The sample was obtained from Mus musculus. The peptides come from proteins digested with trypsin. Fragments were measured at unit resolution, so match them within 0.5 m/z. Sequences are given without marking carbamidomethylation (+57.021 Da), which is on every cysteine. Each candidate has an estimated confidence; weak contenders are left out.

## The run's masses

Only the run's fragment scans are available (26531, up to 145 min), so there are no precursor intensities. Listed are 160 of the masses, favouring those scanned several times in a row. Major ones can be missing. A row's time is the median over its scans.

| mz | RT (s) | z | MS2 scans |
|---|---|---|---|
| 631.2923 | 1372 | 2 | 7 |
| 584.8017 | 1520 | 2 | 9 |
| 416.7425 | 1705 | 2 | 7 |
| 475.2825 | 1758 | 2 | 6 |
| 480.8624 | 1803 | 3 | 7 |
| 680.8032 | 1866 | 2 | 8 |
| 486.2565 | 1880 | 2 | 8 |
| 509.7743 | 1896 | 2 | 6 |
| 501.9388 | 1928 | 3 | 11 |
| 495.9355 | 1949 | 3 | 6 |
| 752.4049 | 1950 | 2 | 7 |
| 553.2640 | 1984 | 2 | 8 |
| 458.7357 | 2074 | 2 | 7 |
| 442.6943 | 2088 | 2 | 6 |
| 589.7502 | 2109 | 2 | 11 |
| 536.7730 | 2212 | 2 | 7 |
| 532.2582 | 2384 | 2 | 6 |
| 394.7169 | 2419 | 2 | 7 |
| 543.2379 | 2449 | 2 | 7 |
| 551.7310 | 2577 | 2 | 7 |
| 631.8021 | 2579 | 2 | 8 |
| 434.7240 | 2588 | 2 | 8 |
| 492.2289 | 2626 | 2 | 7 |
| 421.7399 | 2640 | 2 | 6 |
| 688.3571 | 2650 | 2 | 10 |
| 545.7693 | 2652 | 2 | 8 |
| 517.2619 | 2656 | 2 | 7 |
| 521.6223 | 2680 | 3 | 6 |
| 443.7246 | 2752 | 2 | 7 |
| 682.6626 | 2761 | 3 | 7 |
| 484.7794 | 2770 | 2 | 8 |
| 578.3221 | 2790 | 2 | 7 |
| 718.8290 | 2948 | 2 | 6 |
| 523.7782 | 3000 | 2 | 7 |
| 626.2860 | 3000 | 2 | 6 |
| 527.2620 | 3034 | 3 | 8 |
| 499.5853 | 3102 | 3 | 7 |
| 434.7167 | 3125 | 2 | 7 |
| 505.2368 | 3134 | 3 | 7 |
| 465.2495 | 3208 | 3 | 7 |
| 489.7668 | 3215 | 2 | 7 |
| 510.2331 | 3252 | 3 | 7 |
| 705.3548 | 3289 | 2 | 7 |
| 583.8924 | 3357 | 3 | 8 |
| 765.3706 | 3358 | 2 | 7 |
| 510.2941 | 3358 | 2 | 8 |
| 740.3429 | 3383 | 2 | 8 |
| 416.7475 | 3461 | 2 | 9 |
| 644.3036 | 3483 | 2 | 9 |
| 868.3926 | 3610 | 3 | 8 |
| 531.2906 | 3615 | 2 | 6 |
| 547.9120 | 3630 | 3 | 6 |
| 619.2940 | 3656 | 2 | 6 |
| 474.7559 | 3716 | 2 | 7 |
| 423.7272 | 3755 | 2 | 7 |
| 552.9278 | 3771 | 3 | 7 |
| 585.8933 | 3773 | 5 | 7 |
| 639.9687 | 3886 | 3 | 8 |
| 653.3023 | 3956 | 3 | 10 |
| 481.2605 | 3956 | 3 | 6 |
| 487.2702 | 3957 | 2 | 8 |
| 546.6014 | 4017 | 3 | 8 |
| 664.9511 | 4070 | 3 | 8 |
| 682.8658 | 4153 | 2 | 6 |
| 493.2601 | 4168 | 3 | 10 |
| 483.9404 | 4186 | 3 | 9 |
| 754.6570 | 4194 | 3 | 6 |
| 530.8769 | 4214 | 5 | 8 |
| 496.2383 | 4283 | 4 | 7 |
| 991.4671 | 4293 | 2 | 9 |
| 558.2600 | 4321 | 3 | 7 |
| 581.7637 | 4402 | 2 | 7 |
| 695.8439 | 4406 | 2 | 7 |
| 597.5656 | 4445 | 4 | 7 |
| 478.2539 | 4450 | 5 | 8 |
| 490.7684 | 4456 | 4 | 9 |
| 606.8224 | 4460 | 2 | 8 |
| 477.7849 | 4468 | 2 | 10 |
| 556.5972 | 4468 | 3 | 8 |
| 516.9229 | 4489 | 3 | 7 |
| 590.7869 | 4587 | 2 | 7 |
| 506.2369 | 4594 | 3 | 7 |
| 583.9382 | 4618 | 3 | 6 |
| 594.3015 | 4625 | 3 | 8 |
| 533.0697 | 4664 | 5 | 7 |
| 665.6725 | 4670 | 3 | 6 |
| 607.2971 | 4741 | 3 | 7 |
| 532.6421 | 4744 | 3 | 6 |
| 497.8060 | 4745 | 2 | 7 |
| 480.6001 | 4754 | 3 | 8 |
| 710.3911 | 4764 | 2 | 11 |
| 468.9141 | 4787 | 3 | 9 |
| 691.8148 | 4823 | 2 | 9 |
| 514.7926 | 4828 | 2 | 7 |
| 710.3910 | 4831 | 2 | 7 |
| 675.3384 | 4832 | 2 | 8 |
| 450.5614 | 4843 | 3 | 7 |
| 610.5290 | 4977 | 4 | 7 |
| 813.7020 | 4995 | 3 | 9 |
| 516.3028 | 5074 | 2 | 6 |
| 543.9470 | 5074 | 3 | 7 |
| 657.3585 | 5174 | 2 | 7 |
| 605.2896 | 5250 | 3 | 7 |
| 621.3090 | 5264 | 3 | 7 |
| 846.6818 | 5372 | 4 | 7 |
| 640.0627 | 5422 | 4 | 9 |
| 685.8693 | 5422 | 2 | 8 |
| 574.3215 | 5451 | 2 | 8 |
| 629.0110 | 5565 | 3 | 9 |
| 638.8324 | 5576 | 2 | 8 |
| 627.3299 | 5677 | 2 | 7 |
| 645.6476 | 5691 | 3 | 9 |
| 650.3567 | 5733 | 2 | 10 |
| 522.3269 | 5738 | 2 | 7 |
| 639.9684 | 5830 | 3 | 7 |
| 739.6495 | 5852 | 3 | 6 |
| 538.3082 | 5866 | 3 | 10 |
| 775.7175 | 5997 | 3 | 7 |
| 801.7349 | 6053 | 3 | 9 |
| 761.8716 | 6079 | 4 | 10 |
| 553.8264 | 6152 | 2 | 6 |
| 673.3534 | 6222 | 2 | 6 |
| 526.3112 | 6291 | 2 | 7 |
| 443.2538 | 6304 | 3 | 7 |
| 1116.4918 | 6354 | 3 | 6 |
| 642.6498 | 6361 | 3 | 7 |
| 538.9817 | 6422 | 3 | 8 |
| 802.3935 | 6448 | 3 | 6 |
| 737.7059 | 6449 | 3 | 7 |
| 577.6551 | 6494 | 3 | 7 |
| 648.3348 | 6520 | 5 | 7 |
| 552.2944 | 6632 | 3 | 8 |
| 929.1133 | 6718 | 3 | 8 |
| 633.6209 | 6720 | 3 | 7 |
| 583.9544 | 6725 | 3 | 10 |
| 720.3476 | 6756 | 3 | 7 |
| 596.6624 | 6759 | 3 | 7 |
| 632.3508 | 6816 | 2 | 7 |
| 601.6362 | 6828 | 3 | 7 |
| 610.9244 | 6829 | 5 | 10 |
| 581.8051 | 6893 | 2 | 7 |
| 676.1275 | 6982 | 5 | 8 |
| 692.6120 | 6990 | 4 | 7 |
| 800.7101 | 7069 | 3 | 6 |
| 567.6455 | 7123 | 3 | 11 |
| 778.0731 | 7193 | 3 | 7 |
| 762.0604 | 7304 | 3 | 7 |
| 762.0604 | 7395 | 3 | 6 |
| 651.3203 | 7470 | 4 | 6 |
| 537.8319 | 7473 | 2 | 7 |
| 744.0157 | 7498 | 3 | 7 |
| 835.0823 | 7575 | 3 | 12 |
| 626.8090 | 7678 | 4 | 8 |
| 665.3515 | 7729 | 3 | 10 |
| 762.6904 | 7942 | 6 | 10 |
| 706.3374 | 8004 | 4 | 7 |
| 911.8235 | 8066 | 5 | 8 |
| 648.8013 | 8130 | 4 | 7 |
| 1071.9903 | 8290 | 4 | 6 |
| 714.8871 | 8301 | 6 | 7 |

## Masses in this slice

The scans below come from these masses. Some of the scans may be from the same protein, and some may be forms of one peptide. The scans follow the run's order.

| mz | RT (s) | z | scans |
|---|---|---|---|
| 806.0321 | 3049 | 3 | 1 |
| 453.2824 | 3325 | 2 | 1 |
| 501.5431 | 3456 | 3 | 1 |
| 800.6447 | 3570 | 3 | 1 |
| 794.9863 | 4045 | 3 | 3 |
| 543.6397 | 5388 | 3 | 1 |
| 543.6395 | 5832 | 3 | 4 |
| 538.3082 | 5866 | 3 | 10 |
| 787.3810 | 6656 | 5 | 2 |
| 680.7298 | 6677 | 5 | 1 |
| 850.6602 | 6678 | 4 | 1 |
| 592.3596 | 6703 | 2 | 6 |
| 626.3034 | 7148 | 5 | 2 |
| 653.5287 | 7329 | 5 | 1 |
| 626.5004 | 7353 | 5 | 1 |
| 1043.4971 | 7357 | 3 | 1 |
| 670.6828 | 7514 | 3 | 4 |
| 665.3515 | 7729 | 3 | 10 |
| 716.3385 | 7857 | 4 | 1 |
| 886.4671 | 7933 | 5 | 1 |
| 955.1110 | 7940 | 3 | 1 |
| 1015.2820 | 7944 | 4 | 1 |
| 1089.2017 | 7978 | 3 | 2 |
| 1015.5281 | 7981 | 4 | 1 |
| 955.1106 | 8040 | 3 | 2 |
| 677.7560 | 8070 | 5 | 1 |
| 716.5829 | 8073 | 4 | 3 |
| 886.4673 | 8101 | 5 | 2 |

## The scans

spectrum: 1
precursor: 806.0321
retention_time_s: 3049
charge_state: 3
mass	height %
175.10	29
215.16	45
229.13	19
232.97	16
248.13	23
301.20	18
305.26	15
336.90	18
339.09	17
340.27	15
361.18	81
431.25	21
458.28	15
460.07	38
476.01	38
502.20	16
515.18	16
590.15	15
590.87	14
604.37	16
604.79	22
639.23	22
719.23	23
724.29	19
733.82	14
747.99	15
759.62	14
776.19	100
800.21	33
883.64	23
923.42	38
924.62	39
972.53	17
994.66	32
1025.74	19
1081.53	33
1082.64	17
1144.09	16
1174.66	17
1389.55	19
Assignment: ELNYKHKDGSYSAFGDQN[Deamidated]GER [secure, 98%]
Source protein: Murinoglobulin-1 (Mug1, P28665) (or a close relative)
Interpreted peaks: 175.10: y1, 361.18: y3, 476.01: y4, 604.37: y5, 719.23: y6, 776.19: y7, 923.42: y8, 994.66: y9, 1081.53: y10, 1144.09: y20++, 515.18: b8++, 458.28: y4-H2O, 339.09: b3-H2O, 502.20: b4-H2O, 215.16: a2, 800.21: parent-H2O+++, 1082.64: y10 13C

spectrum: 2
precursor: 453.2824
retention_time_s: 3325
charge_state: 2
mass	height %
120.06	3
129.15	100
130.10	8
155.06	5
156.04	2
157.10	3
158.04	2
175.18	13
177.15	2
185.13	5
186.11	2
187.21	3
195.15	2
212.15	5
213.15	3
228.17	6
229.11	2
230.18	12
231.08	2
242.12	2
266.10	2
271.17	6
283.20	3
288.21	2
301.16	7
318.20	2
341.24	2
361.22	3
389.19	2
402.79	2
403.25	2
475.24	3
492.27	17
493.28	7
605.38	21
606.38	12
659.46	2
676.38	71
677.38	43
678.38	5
Assignment: TKALGFLR [secure, 99%]
Source protein: Murinoglobulin-1 (Mug1, P28665) (or a close relative)
Interpreted peaks: 175.18: y1, 288.21: y2, 492.27: y4, 605.38: y5, 676.38: y6, 230.18: b2, 301.16: b3, 157.10: y1-H2O, 271.17: y2-NH3, 475.24: y4-NH3, 659.46: y6-NH3, 212.15: b2-H2O, 283.20: b3-H2O, 120.06: immonium F, 493.28: y4 13C

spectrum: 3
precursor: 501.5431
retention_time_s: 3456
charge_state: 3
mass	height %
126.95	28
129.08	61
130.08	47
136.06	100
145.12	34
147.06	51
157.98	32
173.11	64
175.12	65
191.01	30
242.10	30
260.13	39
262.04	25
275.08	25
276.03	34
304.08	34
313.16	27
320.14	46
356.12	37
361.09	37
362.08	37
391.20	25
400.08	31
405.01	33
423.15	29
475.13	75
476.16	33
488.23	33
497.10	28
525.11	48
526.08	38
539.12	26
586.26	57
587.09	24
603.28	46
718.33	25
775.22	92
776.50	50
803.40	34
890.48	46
Assignment: DGSYSAFGDQNGER [secure, 99%]
Source protein: Murinoglobulin-1 (Mug1, P28665) (or a close relative)
Interpreted peaks: 175.12: y1, 304.08: y2, 361.09: y3, 475.13: y4, 603.28: y5, 718.33: y6, 775.22: y7, 497.10: y9++, 173.11: b2, 260.13: b3, 423.15: b4, 145.12: a2, 136.06: immonium Y, 476.16: y4 13C

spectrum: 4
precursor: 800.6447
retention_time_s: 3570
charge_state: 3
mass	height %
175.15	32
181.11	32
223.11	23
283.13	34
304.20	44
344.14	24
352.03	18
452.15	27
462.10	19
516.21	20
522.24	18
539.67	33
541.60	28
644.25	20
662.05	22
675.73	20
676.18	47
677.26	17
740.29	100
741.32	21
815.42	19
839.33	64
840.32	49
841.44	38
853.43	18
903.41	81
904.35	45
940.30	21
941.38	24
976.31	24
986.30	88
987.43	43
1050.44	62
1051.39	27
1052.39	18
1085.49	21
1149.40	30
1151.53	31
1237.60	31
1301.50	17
Assignment: VN[Deamidated]HKEEDSCSYFYCM[Oxidation]EER [probable, 85%]
Source protein: Murinoglobulin-1 (Mug1, P28665)
Interpreted peaks: 175.15: y1, 304.20: y2, 740.29: y5, 903.41: y6, 1050.44: y7, 853.43: b7, 940.30: b8, 676.18: b11++, 741.32: y5 13C, 904.35: y6 13C, 1051.39: y7 13C

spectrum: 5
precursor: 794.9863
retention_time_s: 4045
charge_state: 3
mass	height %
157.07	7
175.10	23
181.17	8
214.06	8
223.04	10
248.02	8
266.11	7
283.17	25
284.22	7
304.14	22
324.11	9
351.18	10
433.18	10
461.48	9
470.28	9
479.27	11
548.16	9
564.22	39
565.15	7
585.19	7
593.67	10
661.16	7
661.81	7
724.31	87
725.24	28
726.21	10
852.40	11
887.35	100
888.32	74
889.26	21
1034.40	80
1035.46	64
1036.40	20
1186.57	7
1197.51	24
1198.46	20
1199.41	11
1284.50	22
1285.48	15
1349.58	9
Assignment: VNHKEEDSCSYFYCMEER [secure, 99%]
Source protein: Murinoglobulin-1 (Mug1, P28665)
Interpreted peaks: 175.10: y1, 304.14: y2, 433.18: y3, 564.22: y4, 724.31: y5, 887.35: y6, 1034.40: y7, 1197.51: y8, 1284.50: y9, 214.06: b2, 351.18: b3, 479.27: b4, 852.40: b7, 470.28: b8++, 1186.57: b10, 593.67: b10++, 1349.58: b11, 157.07: y1-H2O, 565.15: y4 13C, 725.24: y5 13C, 1035.46: y7 13C, 1198.46: y8 13C, 1285.48: y9 13C

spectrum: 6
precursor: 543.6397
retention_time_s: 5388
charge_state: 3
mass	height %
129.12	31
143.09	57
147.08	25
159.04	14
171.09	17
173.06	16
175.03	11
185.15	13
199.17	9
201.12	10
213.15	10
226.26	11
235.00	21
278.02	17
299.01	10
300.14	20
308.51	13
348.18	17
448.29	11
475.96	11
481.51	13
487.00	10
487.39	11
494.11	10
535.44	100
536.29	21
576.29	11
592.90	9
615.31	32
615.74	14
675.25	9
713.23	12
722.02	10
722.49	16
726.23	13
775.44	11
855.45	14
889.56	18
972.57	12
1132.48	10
Assignment: M[Oxidation]SLVLPPTVVKDSAR [secure, 99%]
Source protein: Murinoglobulin-1 (Mug1, P28665) (or a close relative)
Interpreted peaks: 175.03: y1, 448.29: y4, 576.29: y5, 675.25: y6, 972.57: y9, 487.00: y9++, 535.44: y10++, 235.00: b2, 348.18: b3, 855.45: b8

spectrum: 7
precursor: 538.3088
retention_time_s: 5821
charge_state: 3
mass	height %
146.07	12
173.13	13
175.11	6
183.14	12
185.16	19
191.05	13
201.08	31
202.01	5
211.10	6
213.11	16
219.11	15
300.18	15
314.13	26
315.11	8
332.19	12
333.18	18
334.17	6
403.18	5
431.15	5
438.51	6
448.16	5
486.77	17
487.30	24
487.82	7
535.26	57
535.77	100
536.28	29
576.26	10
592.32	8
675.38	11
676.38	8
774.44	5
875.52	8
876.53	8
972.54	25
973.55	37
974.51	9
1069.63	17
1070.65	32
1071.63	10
Relative to scan 6, the neutral mass is about 15.99 Da lighter. The peaks in common include that scan's y1, y4, y5, y6, y9, y9++ and y10++. Moved by the same mass: scan 6's b2 to 219.11, b3 to 332.19.
Assignment: MSLVLPPTVVKDSAR [secure, 99%]
Source protein: Murinoglobulin-1 (Mug1, P28665) (or a close relative)
Interpreted peaks: 175.11: y1, 333.18: y3, 448.16: y4, 576.26: y5, 675.38: y6, 774.44: y7, 875.52: y8, 438.51: y8++, 972.54: y9, 486.77: y9++, 1069.63: y10, 535.77: y10++, 592.32: y11++, 219.11: b2, 332.19: b3, 201.08: b2-H2O, 314.13: b3-H2O, 191.05: a2, 403.18: a4

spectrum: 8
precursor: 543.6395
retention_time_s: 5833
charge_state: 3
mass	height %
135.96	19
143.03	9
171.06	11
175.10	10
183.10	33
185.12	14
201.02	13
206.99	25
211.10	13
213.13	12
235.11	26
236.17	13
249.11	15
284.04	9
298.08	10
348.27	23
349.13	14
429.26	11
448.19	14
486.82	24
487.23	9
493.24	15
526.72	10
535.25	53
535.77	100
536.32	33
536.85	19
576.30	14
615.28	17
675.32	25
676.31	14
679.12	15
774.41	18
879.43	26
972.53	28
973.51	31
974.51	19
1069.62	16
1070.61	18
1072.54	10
The same precursor as scan 6, but 7 min later. The peaks in common include scan 6's b3, y1, y4, y5, y6, y9, y9++ and y10++.
Assignment: M[Oxidation]SLVLPPTVVKDSAR [secure, 99%]
Source protein: Murinoglobulin-1 (Mug1, P28665) (or a close relative)
Interpreted peaks: 175.10: y1, 448.19: y4, 576.30: y5, 675.32: y6, 774.41: y7, 972.53: y9, 486.82: y9++, 1069.62: y10, 535.77: y10++, 235.11: b2, 348.27: b3, 206.99: a2, 429.26: b4-H2O or y8-H2O++, 676.31: y6 13C

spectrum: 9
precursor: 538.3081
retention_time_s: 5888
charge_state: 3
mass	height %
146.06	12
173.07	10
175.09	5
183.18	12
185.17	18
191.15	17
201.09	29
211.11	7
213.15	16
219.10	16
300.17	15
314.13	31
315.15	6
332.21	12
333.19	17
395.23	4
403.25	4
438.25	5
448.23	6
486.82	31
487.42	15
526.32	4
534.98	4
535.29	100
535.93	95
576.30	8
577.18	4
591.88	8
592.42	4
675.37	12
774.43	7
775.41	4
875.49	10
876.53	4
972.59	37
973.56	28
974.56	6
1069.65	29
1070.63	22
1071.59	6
Same precursor as scan 7. Shared peaks include scan 7's y7, y8, y8++, y9, y9++, y10, y10++ and y11++.
Assignment: MSLVLPPTVVKDSAR [secure, 99%]
Source protein: Murinoglobulin-1 (Mug1, P28665) (or a close relative)
Interpreted peaks: 175.09: y1, 333.19: y3, 448.23: y4, 576.30: y5, 675.37: y6, 774.43: y7, 875.49: y8, 438.25: y8++, 972.59: y9, 486.82: y9++, 1069.65: y10, 535.29: y10++, 591.88: y11++, 395.23: y11+++, 219.10: b2, 332.21: b3, 201.09: b2-H2O, 314.13: b3-H2O, 191.15: a2, 403.25: a4, 577.18: y5 13C, 775.41: y7 13C, 876.53: y8 13C, 973.56: y9 13C, 1070.63: y10 13C

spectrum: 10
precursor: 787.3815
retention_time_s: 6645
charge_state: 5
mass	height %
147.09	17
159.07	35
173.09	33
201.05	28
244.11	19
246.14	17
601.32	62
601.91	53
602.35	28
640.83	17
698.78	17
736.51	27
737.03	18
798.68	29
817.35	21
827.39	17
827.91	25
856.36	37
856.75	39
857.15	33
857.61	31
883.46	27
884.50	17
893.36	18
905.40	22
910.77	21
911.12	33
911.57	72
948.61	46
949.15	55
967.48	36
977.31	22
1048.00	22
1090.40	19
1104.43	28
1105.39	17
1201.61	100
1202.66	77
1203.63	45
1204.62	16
Assignment: LSEDQEDCILYSSWLAEKHTNLVPHGTEKDVYR [probable, 90%]
Source protein: Murinoglobulin-1 (Mug1, P28665)
Interpreted peaks: 967.48: y8, 1201.61: y10, 601.32: y10++, 883.46: y15++, 1048.00: y18++, 698.78: y18+++, 736.51: y19+++, 798.68: y20+++, 856.75: y22+++, 911.12: y23+++, 948.61: y24+++, 201.05: b2, 817.35: b7, 977.31: b8, 1090.40: b9, 911.57: b23+++, 893.36: y7-NH3, 173.09: a2, 1104.43: y9 or y19++, 159.07: immonium W, 1202.66: y10 13C

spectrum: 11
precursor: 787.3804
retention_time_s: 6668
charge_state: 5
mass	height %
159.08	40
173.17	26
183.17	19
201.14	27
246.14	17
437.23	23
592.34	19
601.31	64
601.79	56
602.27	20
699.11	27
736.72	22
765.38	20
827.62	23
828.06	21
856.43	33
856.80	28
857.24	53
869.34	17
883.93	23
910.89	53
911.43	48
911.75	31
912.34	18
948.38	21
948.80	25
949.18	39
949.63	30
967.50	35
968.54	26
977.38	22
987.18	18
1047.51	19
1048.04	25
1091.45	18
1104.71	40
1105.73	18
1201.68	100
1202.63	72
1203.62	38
The same precursor as scan 10 and at about the same time. Recurring here: scan 10's y8, y10, y10++, y18++, y18+++, y19+++, y22+++ and y24+++.
Assignment: LSEDQEDCILYSSWLAEKHTNLVPHGTEKDVYR [probable, 90%]
Source protein: Murinoglobulin-1 (Mug1, P28665)
Interpreted peaks: 437.23: y3, 967.50: y8, 1104.71: y9, 1201.68: y10, 601.31: y10++, 1047.51: y18++, 699.11: y18+++, 736.72: y19+++, 827.62: y21+++, 856.80: y22+++, 948.80: y24+++, 201.14: b2, 977.38: b8, 949.63: y8-H2O, 183.17: b2-H2O, 173.17: a2, 159.08: immonium W, 968.54: y8 13C, 1105.73: y9 13C, 1202.63: y10 13C

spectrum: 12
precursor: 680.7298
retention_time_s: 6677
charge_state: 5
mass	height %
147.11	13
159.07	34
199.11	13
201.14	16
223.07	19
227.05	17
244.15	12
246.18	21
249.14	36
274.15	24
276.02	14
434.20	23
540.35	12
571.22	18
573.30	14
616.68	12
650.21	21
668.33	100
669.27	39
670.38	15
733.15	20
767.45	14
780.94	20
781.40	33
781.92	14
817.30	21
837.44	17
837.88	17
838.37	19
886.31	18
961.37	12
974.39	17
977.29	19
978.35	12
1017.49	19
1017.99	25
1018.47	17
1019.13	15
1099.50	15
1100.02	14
Against scan 11, this peptide measures about 533.25 Da lighter. Shared peaks include that scan's b2 and b8. Moved by the same mass: that scan's y8 to 434.20 (y4 here), y9 to 571.22 (y5 here), y10 to 668.33 (y6 here).
Assignment: LSEDQEDCILYSSWLAEKHTNLVPHGTEK [secure, 99%]
Source protein: Murinoglobulin-1 (Mug1, P28665)
Interpreted peaks: 147.11: y1, 276.02: y2, 434.20: y4, 571.22: y5, 668.33: y6, 767.45: y7, 781.40: y14++, 837.88: y15++, 974.39: y17++, 1017.99: y18++, 1099.50: y19++, 733.15: y19+++, 201.14: b2, 573.30: b5, 817.30: b7, 977.29: b8, 159.07: immonium W, 669.27: y6 13C, 978.35: b8 13C

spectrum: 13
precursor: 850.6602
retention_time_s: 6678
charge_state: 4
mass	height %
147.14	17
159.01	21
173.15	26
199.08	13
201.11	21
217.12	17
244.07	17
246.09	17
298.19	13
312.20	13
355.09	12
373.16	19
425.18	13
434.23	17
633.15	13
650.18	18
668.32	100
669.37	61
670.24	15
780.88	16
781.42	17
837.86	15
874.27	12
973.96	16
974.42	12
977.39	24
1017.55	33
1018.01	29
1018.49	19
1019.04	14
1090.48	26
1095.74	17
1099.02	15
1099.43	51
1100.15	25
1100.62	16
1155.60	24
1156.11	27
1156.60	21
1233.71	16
Same neutral mass as scan 12, in a different charge state and at about the same time. The peaks in common include that scan's b8, y1, y4, y6, y15++, y17++, y18++ and y19++.
Assignment: LSEDQEDCILYSSWLAEKHTNLVPHGTEK [probable, 90%]
Source protein: Murinoglobulin-1 (Mug1, P28665)
Interpreted peaks: 147.14: y1, 434.23: y4, 668.32: y6, 1095.74: y10, 780.88: y14++, 837.86: y15++, 973.96: y17++, 1017.55: y18++, 1099.43: y19++, 1155.60: y20++, 201.11: b2, 977.39: b8, 1090.48: b9, 312.20: b3-H2O, 173.15: a2, 159.01: immonium W

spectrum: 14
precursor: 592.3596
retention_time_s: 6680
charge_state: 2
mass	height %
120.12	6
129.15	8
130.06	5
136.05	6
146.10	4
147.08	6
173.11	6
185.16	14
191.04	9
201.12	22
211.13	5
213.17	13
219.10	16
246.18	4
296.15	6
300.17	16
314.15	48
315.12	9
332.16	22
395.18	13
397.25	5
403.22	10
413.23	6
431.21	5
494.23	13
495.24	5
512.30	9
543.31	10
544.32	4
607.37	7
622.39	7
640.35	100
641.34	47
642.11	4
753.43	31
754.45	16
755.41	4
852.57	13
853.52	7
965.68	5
Compared with scan 9, this peptide measures about 429.20 Da lighter. Recurring here: scan 9's b2 and b3. Shifted by that mass: scan 9's y5 to 147.08 (y1 here), y6 to 246.18 (y2 here), y9 to 543.31 (y5 here), y10 to 640.35 (y6 here).
Assignment: MSLVLPPTVVK [secure, 99%]
Source protein: Murinoglobulin-1 (Mug1, P28665) (or a close relative)
Interpreted peaks: 147.08: y1, 246.18: y2, 543.31: y5, 640.35: y6, 753.43: y7, 852.57: y8, 965.68: y9, 219.10: b2, 332.16: b3, 431.21: b4, 544.32: b5, 129.15: y1-H2O, 622.39: y6-H2O, 201.12: b2-H2O, 314.15: b3-H2O, 413.23: b4-H2O, 191.04: a2, 403.22: a4, 754.45: y7 13C, 853.52: y8 13C

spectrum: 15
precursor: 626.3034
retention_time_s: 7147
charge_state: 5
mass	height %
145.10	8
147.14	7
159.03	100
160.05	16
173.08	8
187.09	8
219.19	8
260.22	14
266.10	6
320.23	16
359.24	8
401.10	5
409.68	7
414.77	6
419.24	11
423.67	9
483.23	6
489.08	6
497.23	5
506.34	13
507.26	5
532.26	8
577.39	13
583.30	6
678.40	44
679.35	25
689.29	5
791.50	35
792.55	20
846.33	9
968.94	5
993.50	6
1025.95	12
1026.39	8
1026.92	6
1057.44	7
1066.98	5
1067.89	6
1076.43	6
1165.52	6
Assignment: HKDGSYSAFGDQNGEREGNTWLTAFVLK [secure, 99%]
Source protein: Murinoglobulin-1 (Mug1, P28665) (or a close relative)
Interpreted peaks: 147.14: y1, 260.22: y2, 359.24: y3, 506.34: y4, 577.39: y5, 678.40: y6, 791.50: y7, 266.10: b2, 846.33: b8, 423.67: b8++, 993.50: b9, 1165.52: b11, 583.30: b11++, 1076.43: b20++, 1066.98: b20-H2O++, 159.03: immonium W, 679.35: y6 13C, 792.55: y7 13C

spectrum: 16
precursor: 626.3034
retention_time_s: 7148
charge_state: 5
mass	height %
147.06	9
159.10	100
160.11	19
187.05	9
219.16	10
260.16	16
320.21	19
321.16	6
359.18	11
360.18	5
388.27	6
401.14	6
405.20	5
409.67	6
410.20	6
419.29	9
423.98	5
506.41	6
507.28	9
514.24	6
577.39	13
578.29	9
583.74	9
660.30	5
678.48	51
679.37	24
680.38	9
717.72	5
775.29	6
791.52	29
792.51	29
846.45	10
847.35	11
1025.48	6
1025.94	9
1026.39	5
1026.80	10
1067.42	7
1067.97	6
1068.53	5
The same precursor as scan 15 and at about the same time. The peaks in common include that scan's b11++, y1, y2, y3, y4, y5, y6 and y7.
Assignment: HKDGSYSAFGDQNGEREGNTWLTAFVLK [secure, 99%]
Source protein: Murinoglobulin-1 (Mug1, P28665) (or a close relative)
Interpreted peaks: 147.06: y1, 260.16: y2, 359.18: y3, 506.41: y4, 577.39: y5, 678.48: y6, 791.52: y7, 1067.97: y19++, 775.29: b7, 388.27: b7++, 846.45: b8, 423.98: b8++, 583.74: b11++, 1025.48: b19++, 507.28: b5-H2O, 410.20: a4, 159.10: immonium W, 679.37: y6 13C

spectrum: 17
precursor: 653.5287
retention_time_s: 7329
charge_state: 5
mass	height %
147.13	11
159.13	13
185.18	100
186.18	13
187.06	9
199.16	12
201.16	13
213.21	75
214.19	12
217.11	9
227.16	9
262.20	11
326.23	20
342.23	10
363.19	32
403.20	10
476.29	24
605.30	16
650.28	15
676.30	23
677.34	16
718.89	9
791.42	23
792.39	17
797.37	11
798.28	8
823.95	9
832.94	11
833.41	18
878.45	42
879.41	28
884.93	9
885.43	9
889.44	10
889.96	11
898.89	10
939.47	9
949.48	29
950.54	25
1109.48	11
Assignment: VLIVEPEGIKQEHTFSSLFCASDAEISEK [probable, 90%]
Source protein: Murinoglobulin-1 (Mug1, P28665)
Interpreted peaks: 147.13: y1, 363.19: y3, 476.29: y4, 605.30: y5, 676.30: y6, 791.42: y7, 878.45: y8, 949.48: y9, 1109.48: y10, 213.21: b2, 326.23: b3, 185.18: a2, 939.47: b17-NH3++ or b17-H2O++, 650.28: parent-H2O^5, 879.41: y8 13C

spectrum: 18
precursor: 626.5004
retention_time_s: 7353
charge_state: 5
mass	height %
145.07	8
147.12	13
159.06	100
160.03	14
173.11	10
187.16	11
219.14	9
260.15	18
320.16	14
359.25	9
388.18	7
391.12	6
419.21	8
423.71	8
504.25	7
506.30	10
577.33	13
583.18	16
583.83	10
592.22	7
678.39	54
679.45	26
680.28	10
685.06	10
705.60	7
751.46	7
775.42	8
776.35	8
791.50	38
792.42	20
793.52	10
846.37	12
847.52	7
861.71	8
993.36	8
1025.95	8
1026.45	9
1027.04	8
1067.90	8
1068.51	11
Compared with scan 15, the neutral mass is about 0.99 Da heavier. Shared peaks include that scan's b11++, y1, y2, y3, y4, y5, y6 and y7.
Assignment: HKDGSYSAFGDQN[Deamidated]GEREGNTWLTAFVLK [uncertain, 50%] or HKDGSYSAFGDQNGEREGN[Deamidated]TWLTAFVLK [outside chance, 30%]
The site of the modification is ambiguous.
Source protein: Murinoglobulin-1 (Mug1, P28665) (or a close relative), if the peptide is right
Interpreted peaks, assuming the first: 147.12: y1, 260.15: y2, 359.25: y3, 506.30: y4, 577.33: y5, 678.39: y6, 791.50: y7, 1068.51: y19++, 775.42: b7, 388.18: b7++, 846.37: b8, 423.71: b8++, 993.36: b9, 583.18: b11++, 1025.95: b19++, 159.06: immonium W, 679.45: y6 13C, 792.42: y7 13C, 847.52: b8 13C

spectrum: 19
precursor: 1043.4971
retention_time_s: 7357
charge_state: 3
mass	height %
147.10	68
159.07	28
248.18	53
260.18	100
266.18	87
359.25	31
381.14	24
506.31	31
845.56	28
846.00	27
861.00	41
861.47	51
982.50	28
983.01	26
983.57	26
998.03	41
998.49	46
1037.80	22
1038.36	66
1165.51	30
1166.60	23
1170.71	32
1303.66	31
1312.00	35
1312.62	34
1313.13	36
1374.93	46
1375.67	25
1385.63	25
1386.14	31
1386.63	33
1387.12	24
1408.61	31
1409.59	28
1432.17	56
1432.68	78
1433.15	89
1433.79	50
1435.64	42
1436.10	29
Relative to scan 15, the neutral mass is about 0.99 Da heavier. Recurring here: scan 15's b2, b11, y1, y2, y3 and y4.
Assignment: HKDGSYSAFGDQN[Deamidated]GEREGNTWLTAFVLK [favoured, 80%]
Source protein: Murinoglobulin-1 (Mug1, P28665) (or a close relative), if the peptide is right
Interpreted peaks: 147.10: y1, 260.18: y2, 359.25: y3, 506.31: y4, 861.00: y15++, 982.50: y17++, 1374.93: y25++, 1432.17: y26++, 998.03: y27+++, 266.18: b2, 381.14: b3, 1165.51: b11, 1408.61: b13, 1312.00: b24++, 1385.63: b25++, 1435.64: b26++, 248.18: b2-H2O, 1037.80: parent-H2O+++, 159.07: immonium W, 1166.60: b11 13C, 1409.59: b13 13C

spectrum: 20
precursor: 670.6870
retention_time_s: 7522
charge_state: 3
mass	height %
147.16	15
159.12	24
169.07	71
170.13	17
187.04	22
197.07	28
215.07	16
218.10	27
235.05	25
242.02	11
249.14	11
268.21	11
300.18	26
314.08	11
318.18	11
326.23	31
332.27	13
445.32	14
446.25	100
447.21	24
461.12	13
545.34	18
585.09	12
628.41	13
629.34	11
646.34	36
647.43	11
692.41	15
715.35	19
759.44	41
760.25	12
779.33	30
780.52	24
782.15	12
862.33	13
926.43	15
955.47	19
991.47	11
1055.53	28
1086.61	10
Assignment: GKFALEIPVEFSM[Oxidation]VPMAK [secure, 99%]
Source protein: Murinoglobulin-1 (Mug1, P28665)
Interpreted peaks: 147.16: y1, 218.10: y2, 446.25: y4, 545.34: y5, 692.41: y6, 779.33: y7, 926.43: y8, 1055.53: y9, 646.34: b6, 759.44: b7, 955.47: b9, 332.27: y3-NH3, 169.07: b2-NH3, 628.41: b6-H2O, 447.21: y4 13C, 647.43: b6 13C, 760.25: b7 13C

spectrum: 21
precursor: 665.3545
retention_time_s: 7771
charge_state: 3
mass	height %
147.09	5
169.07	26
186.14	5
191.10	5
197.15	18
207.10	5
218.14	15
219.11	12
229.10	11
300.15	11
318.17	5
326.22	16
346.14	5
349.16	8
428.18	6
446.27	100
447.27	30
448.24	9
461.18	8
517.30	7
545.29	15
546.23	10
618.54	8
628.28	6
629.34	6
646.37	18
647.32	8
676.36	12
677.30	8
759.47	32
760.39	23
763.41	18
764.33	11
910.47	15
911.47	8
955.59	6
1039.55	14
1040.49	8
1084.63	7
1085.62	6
Compared with scan 20, this peptide measures about 16.00 Da lighter. Shared peaks include scan 20's b6, b7, b9, y1, y2, y4 and y5. Moved by the same mass: scan 20's y6 to 676.36, y7 to 763.41, y8 to 910.47, y9 to 1039.55.
Assignment: GKFALEIPVEFSMVPMAK [secure, 99%]
Source protein: Murinoglobulin-1 (Mug1, P28665)
Interpreted peaks: 147.09: y1, 218.14: y2, 349.16: y3, 446.27: y4, 545.29: y5, 676.36: y6, 763.41: y7, 910.47: y8, 1039.55: y9, 618.54: y11++, 186.14: b2, 517.30: b5, 646.37: b6, 759.47: b7, 955.59: b9, 1084.63: b10, 428.18: y4-H2O, 169.07: b2-NH3, 628.28: b6-H2O, 447.27: y4 13C, 647.32: b6 13C, 764.33: y7 13C, 911.47: y8 13C, 1040.49: y9 13C

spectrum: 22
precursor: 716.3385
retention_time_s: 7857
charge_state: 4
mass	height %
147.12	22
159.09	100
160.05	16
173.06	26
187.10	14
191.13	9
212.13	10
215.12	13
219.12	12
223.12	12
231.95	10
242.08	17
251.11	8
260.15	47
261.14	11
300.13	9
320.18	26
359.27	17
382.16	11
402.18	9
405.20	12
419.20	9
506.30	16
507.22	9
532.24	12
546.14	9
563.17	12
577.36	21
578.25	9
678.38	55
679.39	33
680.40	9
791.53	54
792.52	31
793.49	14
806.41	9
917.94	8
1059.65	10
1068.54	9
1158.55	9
Relative to scan 15, the neutral mass is about 265.16 Da lighter. Shared peaks include scan 15's y1, y3, y4, y5, y6 and y7.
Assignment: DGSYSAFGDQNGEREGNTWLTAFVLK [probable, 90%]
Source protein: Murinoglobulin-1 (Mug1, P28665) (or a close relative)
Interpreted peaks: 147.12: y1, 359.27: y3, 506.30: y4, 577.36: y5, 678.38: y6, 791.53: y7, 917.94: y16++, 173.06: b2, 212.13: b4++, 242.08: b3-H2O, 405.20: b4-H2O, 563.17: b6-H2O, 260.15: y2 or b3, 159.09: immonium W, 578.25: y5 13C, 792.52: y7 13C

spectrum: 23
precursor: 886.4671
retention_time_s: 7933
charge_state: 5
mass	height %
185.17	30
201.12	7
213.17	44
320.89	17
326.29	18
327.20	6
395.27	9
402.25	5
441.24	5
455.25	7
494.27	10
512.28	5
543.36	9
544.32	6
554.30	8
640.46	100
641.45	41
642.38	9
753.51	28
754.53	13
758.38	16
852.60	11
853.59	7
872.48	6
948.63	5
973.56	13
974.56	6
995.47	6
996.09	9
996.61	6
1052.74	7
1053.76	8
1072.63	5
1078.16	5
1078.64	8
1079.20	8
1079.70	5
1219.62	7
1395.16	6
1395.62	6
Against scan 14, the neutral mass is about 3244.59 Da heavier. Recurring here: scan 14's y5, y6, y7 and y8.
Assignment: VLIVEPEGIKQEHTFSSLFCASDAEISEKMSLVLPPTVVK [probable, 90%]
Source protein: Murinoglobulin-1 (Mug1, P28665)
Interpreted peaks: 543.36: y5, 640.46: y6, 320.89: y6++, 753.51: y7, 852.60: y8, 1052.74: y10, 213.17: b2, 326.29: b3, 554.30: b5, 1078.64: b10, 1078.16: b19++, 948.63: y9-NH3, 185.17: a2, 641.45: y6 13C, 754.53: y7 13C, 853.59: y8 13C

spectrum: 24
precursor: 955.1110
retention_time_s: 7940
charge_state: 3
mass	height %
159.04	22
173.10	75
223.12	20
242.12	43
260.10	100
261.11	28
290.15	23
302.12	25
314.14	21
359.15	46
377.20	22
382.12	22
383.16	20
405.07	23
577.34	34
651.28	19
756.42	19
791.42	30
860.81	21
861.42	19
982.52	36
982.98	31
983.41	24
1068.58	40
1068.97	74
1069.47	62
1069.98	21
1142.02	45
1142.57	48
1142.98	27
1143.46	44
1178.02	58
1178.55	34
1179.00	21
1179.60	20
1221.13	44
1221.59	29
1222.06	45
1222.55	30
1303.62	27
Assignment: DGSYSAFGDQN[Deamidated]GEREGNTWLTAFVLK [outside chance, 30%] or DGSYSAFGDQNGEREGN[Deamidated]TWLTAFVLK [outside chance, 10%]
The site of the modification is ambiguous.
Source protein: Murinoglobulin-1 (Mug1, P28665) (or a close relative), if the peptide is right
Interpreted peaks, assuming the first: 359.15: y3, 577.34: y5, 791.42: y7, 860.81: y15++, 982.52: y17++, 1068.97: y19++, 1142.02: y20++, 1178.02: y21++, 1221.13: y22++, 173.10: b2, 405.07: b4-H2O, 242.12: y2-H2O or b3-H2O, 260.10: y2 or b3, 159.04: immonium W

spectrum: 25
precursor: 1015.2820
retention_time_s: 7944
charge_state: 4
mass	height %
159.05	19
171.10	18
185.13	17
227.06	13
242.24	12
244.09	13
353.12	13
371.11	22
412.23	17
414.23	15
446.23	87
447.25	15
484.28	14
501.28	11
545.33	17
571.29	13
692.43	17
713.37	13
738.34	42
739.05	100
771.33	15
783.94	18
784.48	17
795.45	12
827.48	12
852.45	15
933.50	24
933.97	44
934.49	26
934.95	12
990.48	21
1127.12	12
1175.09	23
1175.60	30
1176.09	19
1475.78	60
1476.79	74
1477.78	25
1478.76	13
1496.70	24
Assignment: AVDQSVLLLKPESELSPSWIYNLPGMQQNKFVPSSR [probable, 90%]
Source protein: Murinoglobulin-1 (Mug1, P28665)
Interpreted peaks: 446.23: y4, 545.33: y5, 692.43: y6, 934.49: y8, 1475.78: y13, 738.34: y13++, 933.97: y16++, 990.48: y17++, 1175.09: y20++, 783.94: y20+++, 1496.70: y26++, 171.10: b2, 414.23: b4, 501.28: b5, 713.37: b7, 244.09: y2-H2O, 484.28: b5-NH3, 159.05: immonium W, 447.25: y4 13C

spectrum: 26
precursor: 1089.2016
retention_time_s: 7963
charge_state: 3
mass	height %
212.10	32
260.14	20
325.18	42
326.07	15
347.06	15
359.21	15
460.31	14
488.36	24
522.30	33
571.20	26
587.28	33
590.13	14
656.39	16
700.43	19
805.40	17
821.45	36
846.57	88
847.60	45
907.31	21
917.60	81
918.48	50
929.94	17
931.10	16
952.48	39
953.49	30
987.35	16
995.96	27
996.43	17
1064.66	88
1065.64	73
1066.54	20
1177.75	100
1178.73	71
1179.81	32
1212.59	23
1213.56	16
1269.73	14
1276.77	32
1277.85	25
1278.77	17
Assignment: NTQNLLHMPYGCGEQN[Deamidated]MVLFAPNIYVLK [uncertain, 60%] or NTQNLLHMPYGCGEQ[Deamidated]NMVLFAPNIYVLK [outside chance, 20%] or NTQNLLHMPYGCGEQNMVLFAPNIYVLK as its M+1 isotope [outside chance, 5%] or NTQNLLHMPYGCGEQNMVLFAPN[Deamidated]IYVLK [outside chance, 5%]
Source protein: Murinoglobulin-1 (Mug1, P28665) (or a close relative)
Interpreted peaks, assuming the first: 260.14: y2, 359.21: y3, 522.30: y4, 846.57: y7, 917.60: y8, 1064.66: y9, 1177.75: y10, 1276.77: y11, 571.20: b5, 821.45: b7, 952.48: b8, 1212.59: b10, 1269.73: b11, 929.94: b16++, 656.39: a6, 847.60: y7 13C, 918.48: y8 13C, 953.49: b8 13C, 1065.64: y9 13C, 1178.73: y10 13C, 1213.56: b10 13C, 1277.85: y11 13C

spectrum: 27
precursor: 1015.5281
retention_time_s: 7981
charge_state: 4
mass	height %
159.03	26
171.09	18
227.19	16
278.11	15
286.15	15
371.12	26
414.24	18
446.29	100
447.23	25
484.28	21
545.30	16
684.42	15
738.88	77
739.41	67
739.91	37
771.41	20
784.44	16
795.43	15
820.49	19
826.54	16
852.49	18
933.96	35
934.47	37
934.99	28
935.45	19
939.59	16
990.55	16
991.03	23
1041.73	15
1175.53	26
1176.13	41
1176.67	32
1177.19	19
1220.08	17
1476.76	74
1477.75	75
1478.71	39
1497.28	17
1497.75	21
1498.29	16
Against scan 25, this peptide measures about 0.98 Da heavier. Shared peaks include that scan's b2, b4, y4, y5, y16++, y17++, y20++ and y20+++.
Assignment: AVDQSVLLLKPESELSPSWIYNLPGMQQN[Deamidated]KFVPSSR [favoured, 70%] or AVDQSVLLLKPESELSPSWIYNLPGMQQ[Deamidated]NKFVPSSR [outside chance, 10%] or AVDQSVLLLKPESELSPSWIYNLPGMQ[Deamidated]QNKFVPSSR [outside chance, 10%]
The site of the modification is ambiguous.
Source protein: Murinoglobulin-1 (Mug1, P28665)
Interpreted peaks, assuming the first: 446.29: y4, 545.30: y5, 820.49: y7, 1476.76: y13, 738.88: y13++, 795.43: y14++, 852.49: y15++, 933.96: y16++, 990.55: y17++, 1175.53: y20++, 784.44: y20+++, 171.09: b2, 286.15: b3, 414.24: b4, 826.54: b8, 939.59: b9, 484.28: b5-NH3, 159.03: immonium W, 447.23: y4 13C, 1477.75: y13 13C

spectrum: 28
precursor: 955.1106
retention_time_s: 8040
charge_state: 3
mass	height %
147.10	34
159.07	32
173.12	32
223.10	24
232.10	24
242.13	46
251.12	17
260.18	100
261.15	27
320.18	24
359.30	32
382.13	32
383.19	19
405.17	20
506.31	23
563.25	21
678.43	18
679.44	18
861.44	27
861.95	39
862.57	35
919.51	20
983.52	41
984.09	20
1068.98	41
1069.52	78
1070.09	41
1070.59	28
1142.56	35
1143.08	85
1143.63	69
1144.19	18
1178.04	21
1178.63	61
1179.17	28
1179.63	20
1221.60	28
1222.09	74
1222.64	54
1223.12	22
Assignment: DGSYSAFGDQNGEREGN[Deamidated]TWLTAFVLK [uncertain, 45%] or DGSYSAFGDQN[Deamidated]GEREGNTWLTAFVLK [uncertain, 40%]
The site of the modification is ambiguous.
Source protein: Murinoglobulin-1 (Mug1, P28665) (or a close relative)
Interpreted peaks, assuming the first: 147.10: y1, 359.30: y3, 506.31: y4, 678.43: y6, 861.44: y15++, 1068.98: y19++, 1178.04: y21++, 173.12: b2, 405.17: b4-H2O, 563.25: b6-H2O, 232.10: a3, 242.13: b3-H2O or y2-H2O, 260.18: y2 or b3, 159.07: immonium W

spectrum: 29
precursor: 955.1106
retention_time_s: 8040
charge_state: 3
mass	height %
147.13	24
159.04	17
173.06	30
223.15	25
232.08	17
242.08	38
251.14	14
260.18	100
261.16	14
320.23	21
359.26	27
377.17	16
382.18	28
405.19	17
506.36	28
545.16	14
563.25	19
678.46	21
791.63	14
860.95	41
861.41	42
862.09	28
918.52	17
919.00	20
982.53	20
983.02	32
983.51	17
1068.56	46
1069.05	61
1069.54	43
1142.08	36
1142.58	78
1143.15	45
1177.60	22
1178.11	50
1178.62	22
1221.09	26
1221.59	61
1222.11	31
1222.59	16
Against scan 22, the neutral mass is about 0.99 Da heavier. The peaks in common include scan 22's b2, y1, y3, y4, y6 and y7.
Assignment: DGSYSAFGDQN[Deamidated]GEREGNTWLTAFVLK [favoured, 80%] or DGSYSAFGDQNGEREGN[Deamidated]TWLTAFVLK [outside chance, 10%]
The site of the modification is ambiguous.
Source protein: Murinoglobulin-1 (Mug1, P28665) (or a close relative)
Interpreted peaks, assuming the first: 147.13: y1, 260.18: y2, 359.26: y3, 506.36: y4, 678.46: y6, 791.63: y7, 861.41: y15++, 918.52: y16++, 982.53: y17++, 1068.56: y19++, 1142.08: y20++, 1177.60: y21++, 1221.59: y22++, 173.06: b2, 242.08: b3-H2O, 405.19: b4-H2O, 563.25: b6-H2O, 232.08: a3, 159.04: immonium W

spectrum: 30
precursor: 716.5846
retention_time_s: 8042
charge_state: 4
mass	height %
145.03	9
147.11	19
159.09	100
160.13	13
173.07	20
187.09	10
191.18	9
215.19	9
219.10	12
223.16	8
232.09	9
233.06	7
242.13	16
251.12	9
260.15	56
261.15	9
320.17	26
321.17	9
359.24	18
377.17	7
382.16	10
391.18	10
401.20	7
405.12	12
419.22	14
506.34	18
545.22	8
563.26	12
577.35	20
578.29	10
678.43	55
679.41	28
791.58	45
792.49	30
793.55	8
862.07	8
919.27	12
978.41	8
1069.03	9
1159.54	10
Assignment: DGSYSAFGDQN[Deamidated]GEREGNTWLTAFVLK [outside chance, 25%] or DGSYSAFGDQNGEREGN[Deamidated]TWLTAFVLK [outside chance, 5%]
The site of the modification is ambiguous.
Source protein: Murinoglobulin-1 (Mug1, P28665) (or a close relative), if the peptide is right
Interpreted peaks, assuming the first: 147.11: y1, 359.24: y3, 506.34: y4, 577.35: y5, 678.43: y6, 791.58: y7, 173.07: b2, 405.12: b4-H2O, 563.26: b6-H2O, 145.03: a2, 232.09: a3, 242.13: b3-H2O or y2-H2O, 260.15: y2 or b3, 159.09: immonium W, 578.29: y5 13C, 679.41: y6 13C, 792.49: y7 13C

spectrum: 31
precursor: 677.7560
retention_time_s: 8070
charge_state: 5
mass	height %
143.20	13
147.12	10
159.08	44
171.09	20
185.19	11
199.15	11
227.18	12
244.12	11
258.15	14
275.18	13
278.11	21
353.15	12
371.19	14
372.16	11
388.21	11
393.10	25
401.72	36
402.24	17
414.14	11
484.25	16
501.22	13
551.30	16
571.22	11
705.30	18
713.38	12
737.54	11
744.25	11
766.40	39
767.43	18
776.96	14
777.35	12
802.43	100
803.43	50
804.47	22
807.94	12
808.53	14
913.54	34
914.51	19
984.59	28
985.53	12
Compared with scan 25, this peptide measures about 673.36 Da lighter. Shared peaks include that scan's b2, b4, b5 and b7. Shifted by that mass, divided by the ion's charge: that scan's y13 to 802.43 (y7 here), y13++ to 401.72 (y7++ here).
Assignment: AVDQSVLLLKPESELSPSWIYNLPGMQQNK [uncertain, 60%]
Source protein: Murinoglobulin-1 (Mug1, P28665), if the peptide is right
Interpreted peaks: 147.12: y1, 705.30: y6, 353.15: y6++, 802.43: y7, 401.72: y7++, 171.09: b2, 414.14: b4, 501.22: b5, 713.38: b7, 244.12: y2-NH3, 371.19: y3-H2O, 484.25: b5-NH3, 808.53: b8-H2O, 143.20: a2, 258.15: a3, 159.08: immonium W, 803.43: y7 13C

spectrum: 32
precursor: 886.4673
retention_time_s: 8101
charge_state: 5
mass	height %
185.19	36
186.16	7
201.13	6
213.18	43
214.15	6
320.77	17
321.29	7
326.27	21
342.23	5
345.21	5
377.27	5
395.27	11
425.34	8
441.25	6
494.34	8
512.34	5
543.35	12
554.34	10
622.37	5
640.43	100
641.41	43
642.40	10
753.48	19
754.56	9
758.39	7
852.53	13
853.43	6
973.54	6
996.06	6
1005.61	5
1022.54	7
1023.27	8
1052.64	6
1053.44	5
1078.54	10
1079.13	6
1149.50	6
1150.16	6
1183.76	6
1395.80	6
Same precursor as scan 23, but 3 min later. Shared peaks include scan 23's b3, b5, y5, y6, y6++, y7, y8 and y10.
Assignment: VLIVEPEGIKQEHTFSSLFCASDAEISEKMSLVLPPTVVK [probable, 90%]
Source protein: Murinoglobulin-1 (Mug1, P28665)
Interpreted peaks: 345.21: y3, 543.35: y5, 640.43: y6, 320.77: y6++, 753.48: y7, 377.27: y7++, 852.53: y8, 1052.64: y10, 1183.76: y11, 213.18: b2, 326.27: b3, 425.34: b4, 554.34: b5, 622.37: y6-H2O, 185.19: a2, 1078.54: b10 or b19++, 641.41: y6 13C, 754.56: y7 13C, 853.43: y8 13C

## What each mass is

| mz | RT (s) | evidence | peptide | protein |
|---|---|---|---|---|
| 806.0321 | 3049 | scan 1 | ELNYKHKDGSYSAFGDQN[Deamidated]GER | Mug1 (or a close relative) |
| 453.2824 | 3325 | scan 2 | TKALGFLR | Mug1 (or a close relative) |
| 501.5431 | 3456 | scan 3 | DGSYSAFGDQNGER | Mug1 (or a close relative) |
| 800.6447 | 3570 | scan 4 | VN[Deamidated]HKEEDSCSYFYCM[Oxidation]EER | Mug1 |
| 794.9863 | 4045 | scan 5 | VNHKEEDSCSYFYCMEER | Mug1 |
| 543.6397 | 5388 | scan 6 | M[Oxidation]SLVLPPTVVKDSAR | Mug1 (or a close relative) |
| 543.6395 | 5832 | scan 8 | M[Oxidation]SLVLPPTVVKDSAR | Mug1 (or a close relative) |
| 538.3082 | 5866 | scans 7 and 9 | MSLVLPPTVVKDSAR | Mug1 (or a close relative) |
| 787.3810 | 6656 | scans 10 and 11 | LSEDQEDCILYSSWLAEKHTNLVPHGTEKDVYR | Mug1 |
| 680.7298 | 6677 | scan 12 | LSEDQEDCILYSSWLAEKHTNLVPHGTEK | Mug1 |
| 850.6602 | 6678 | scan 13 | LSEDQEDCILYSSWLAEKHTNLVPHGTEK | Mug1 |
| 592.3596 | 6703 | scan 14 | MSLVLPPTVVK | Mug1 (or a close relative) |
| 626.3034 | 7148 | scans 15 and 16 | HKDGSYSAFGDQNGEREGNTWLTAFVLK | Mug1 (or a close relative) |
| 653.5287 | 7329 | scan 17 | VLIVEPEGIKQEHTFSSLFCASDAEISEK | Mug1 |
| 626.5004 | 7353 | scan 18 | HKDGSYSAFGDQN[Deamidated]GEREGNTWLTAFVLK (uncertain) | Mug1 (or a close relative), if the peptide is right |
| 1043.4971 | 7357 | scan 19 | HKDGSYSAFGDQN[Deamidated]GEREGNTWLTAFVLK (uncertain) | Mug1 (or a close relative), if the peptide is right |
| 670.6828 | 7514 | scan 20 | GKFALEIPVEFSM[Oxidation]VPMAK | Mug1 |
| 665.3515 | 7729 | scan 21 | GKFALEIPVEFSMVPMAK | Mug1 |
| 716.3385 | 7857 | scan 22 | DGSYSAFGDQNGEREGNTWLTAFVLK | Mug1 (or a close relative) |
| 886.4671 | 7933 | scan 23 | VLIVEPEGIKQEHTFSSLFCASDAEISEKMSLVLPPTVVK | Mug1 |
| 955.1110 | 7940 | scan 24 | DGSYSAFGDQN[Deamidated]GEREGNTWLTAFVLK (only a guess) | Mug1 (or a close relative), if the peptide is right |
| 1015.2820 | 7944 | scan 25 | AVDQSVLLLKPESELSPSWIYNLPGMQQNKFVPSSR | Mug1 |
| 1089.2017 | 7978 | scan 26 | NTQNLLHMPYGCGEQN[Deamidated]MVLFAPNIYVLK (modification uncertain) | Mug1 (or a close relative) |
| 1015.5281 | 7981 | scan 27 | AVDQSVLLLKPESELSPSWIYNLPGMQQN[Deamidated]KFVPSSR (site uncertain) | Mug1 |
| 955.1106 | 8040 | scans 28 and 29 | DGSYSAFGDQN[Deamidated]GEREGNTWLTAFVLK (site uncertain) | Mug1 (or a close relative) |
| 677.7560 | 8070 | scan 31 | AVDQSVLLLKPESELSPSWIYNLPGMQQNK (uncertain) | Mug1, if the peptide is right |
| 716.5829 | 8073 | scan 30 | DGSYSAFGDQN[Deamidated]GEREGNTWLTAFVLK (only a guess) | Mug1 (or a close relative), if the peptide is right |
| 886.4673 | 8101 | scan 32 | VLIVEPEGIKQEHTFSSLFCASDAEISEKMSLVLPPTVVK | Mug1 |

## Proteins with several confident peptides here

- Scans 1, 2, 3, 4, 5, 6, 7, 8, 9, 10, 11, 12, 13, 14, 15, 16, 17, 20, 21, 22, 23, 25, 26, 27, 28, 29 and 32: 15 peptides of Murinoglobulin-1 (Mug1, P28665). These scans cover residues 413-430, 514-531, 591-659, 904-947, 963-990, 1004-1011 and 1017-1049 of its 1476 residues. 8 of the peptides could also come from a close relative. Scans 18, 19, 24, 30 and 31 may belong here too.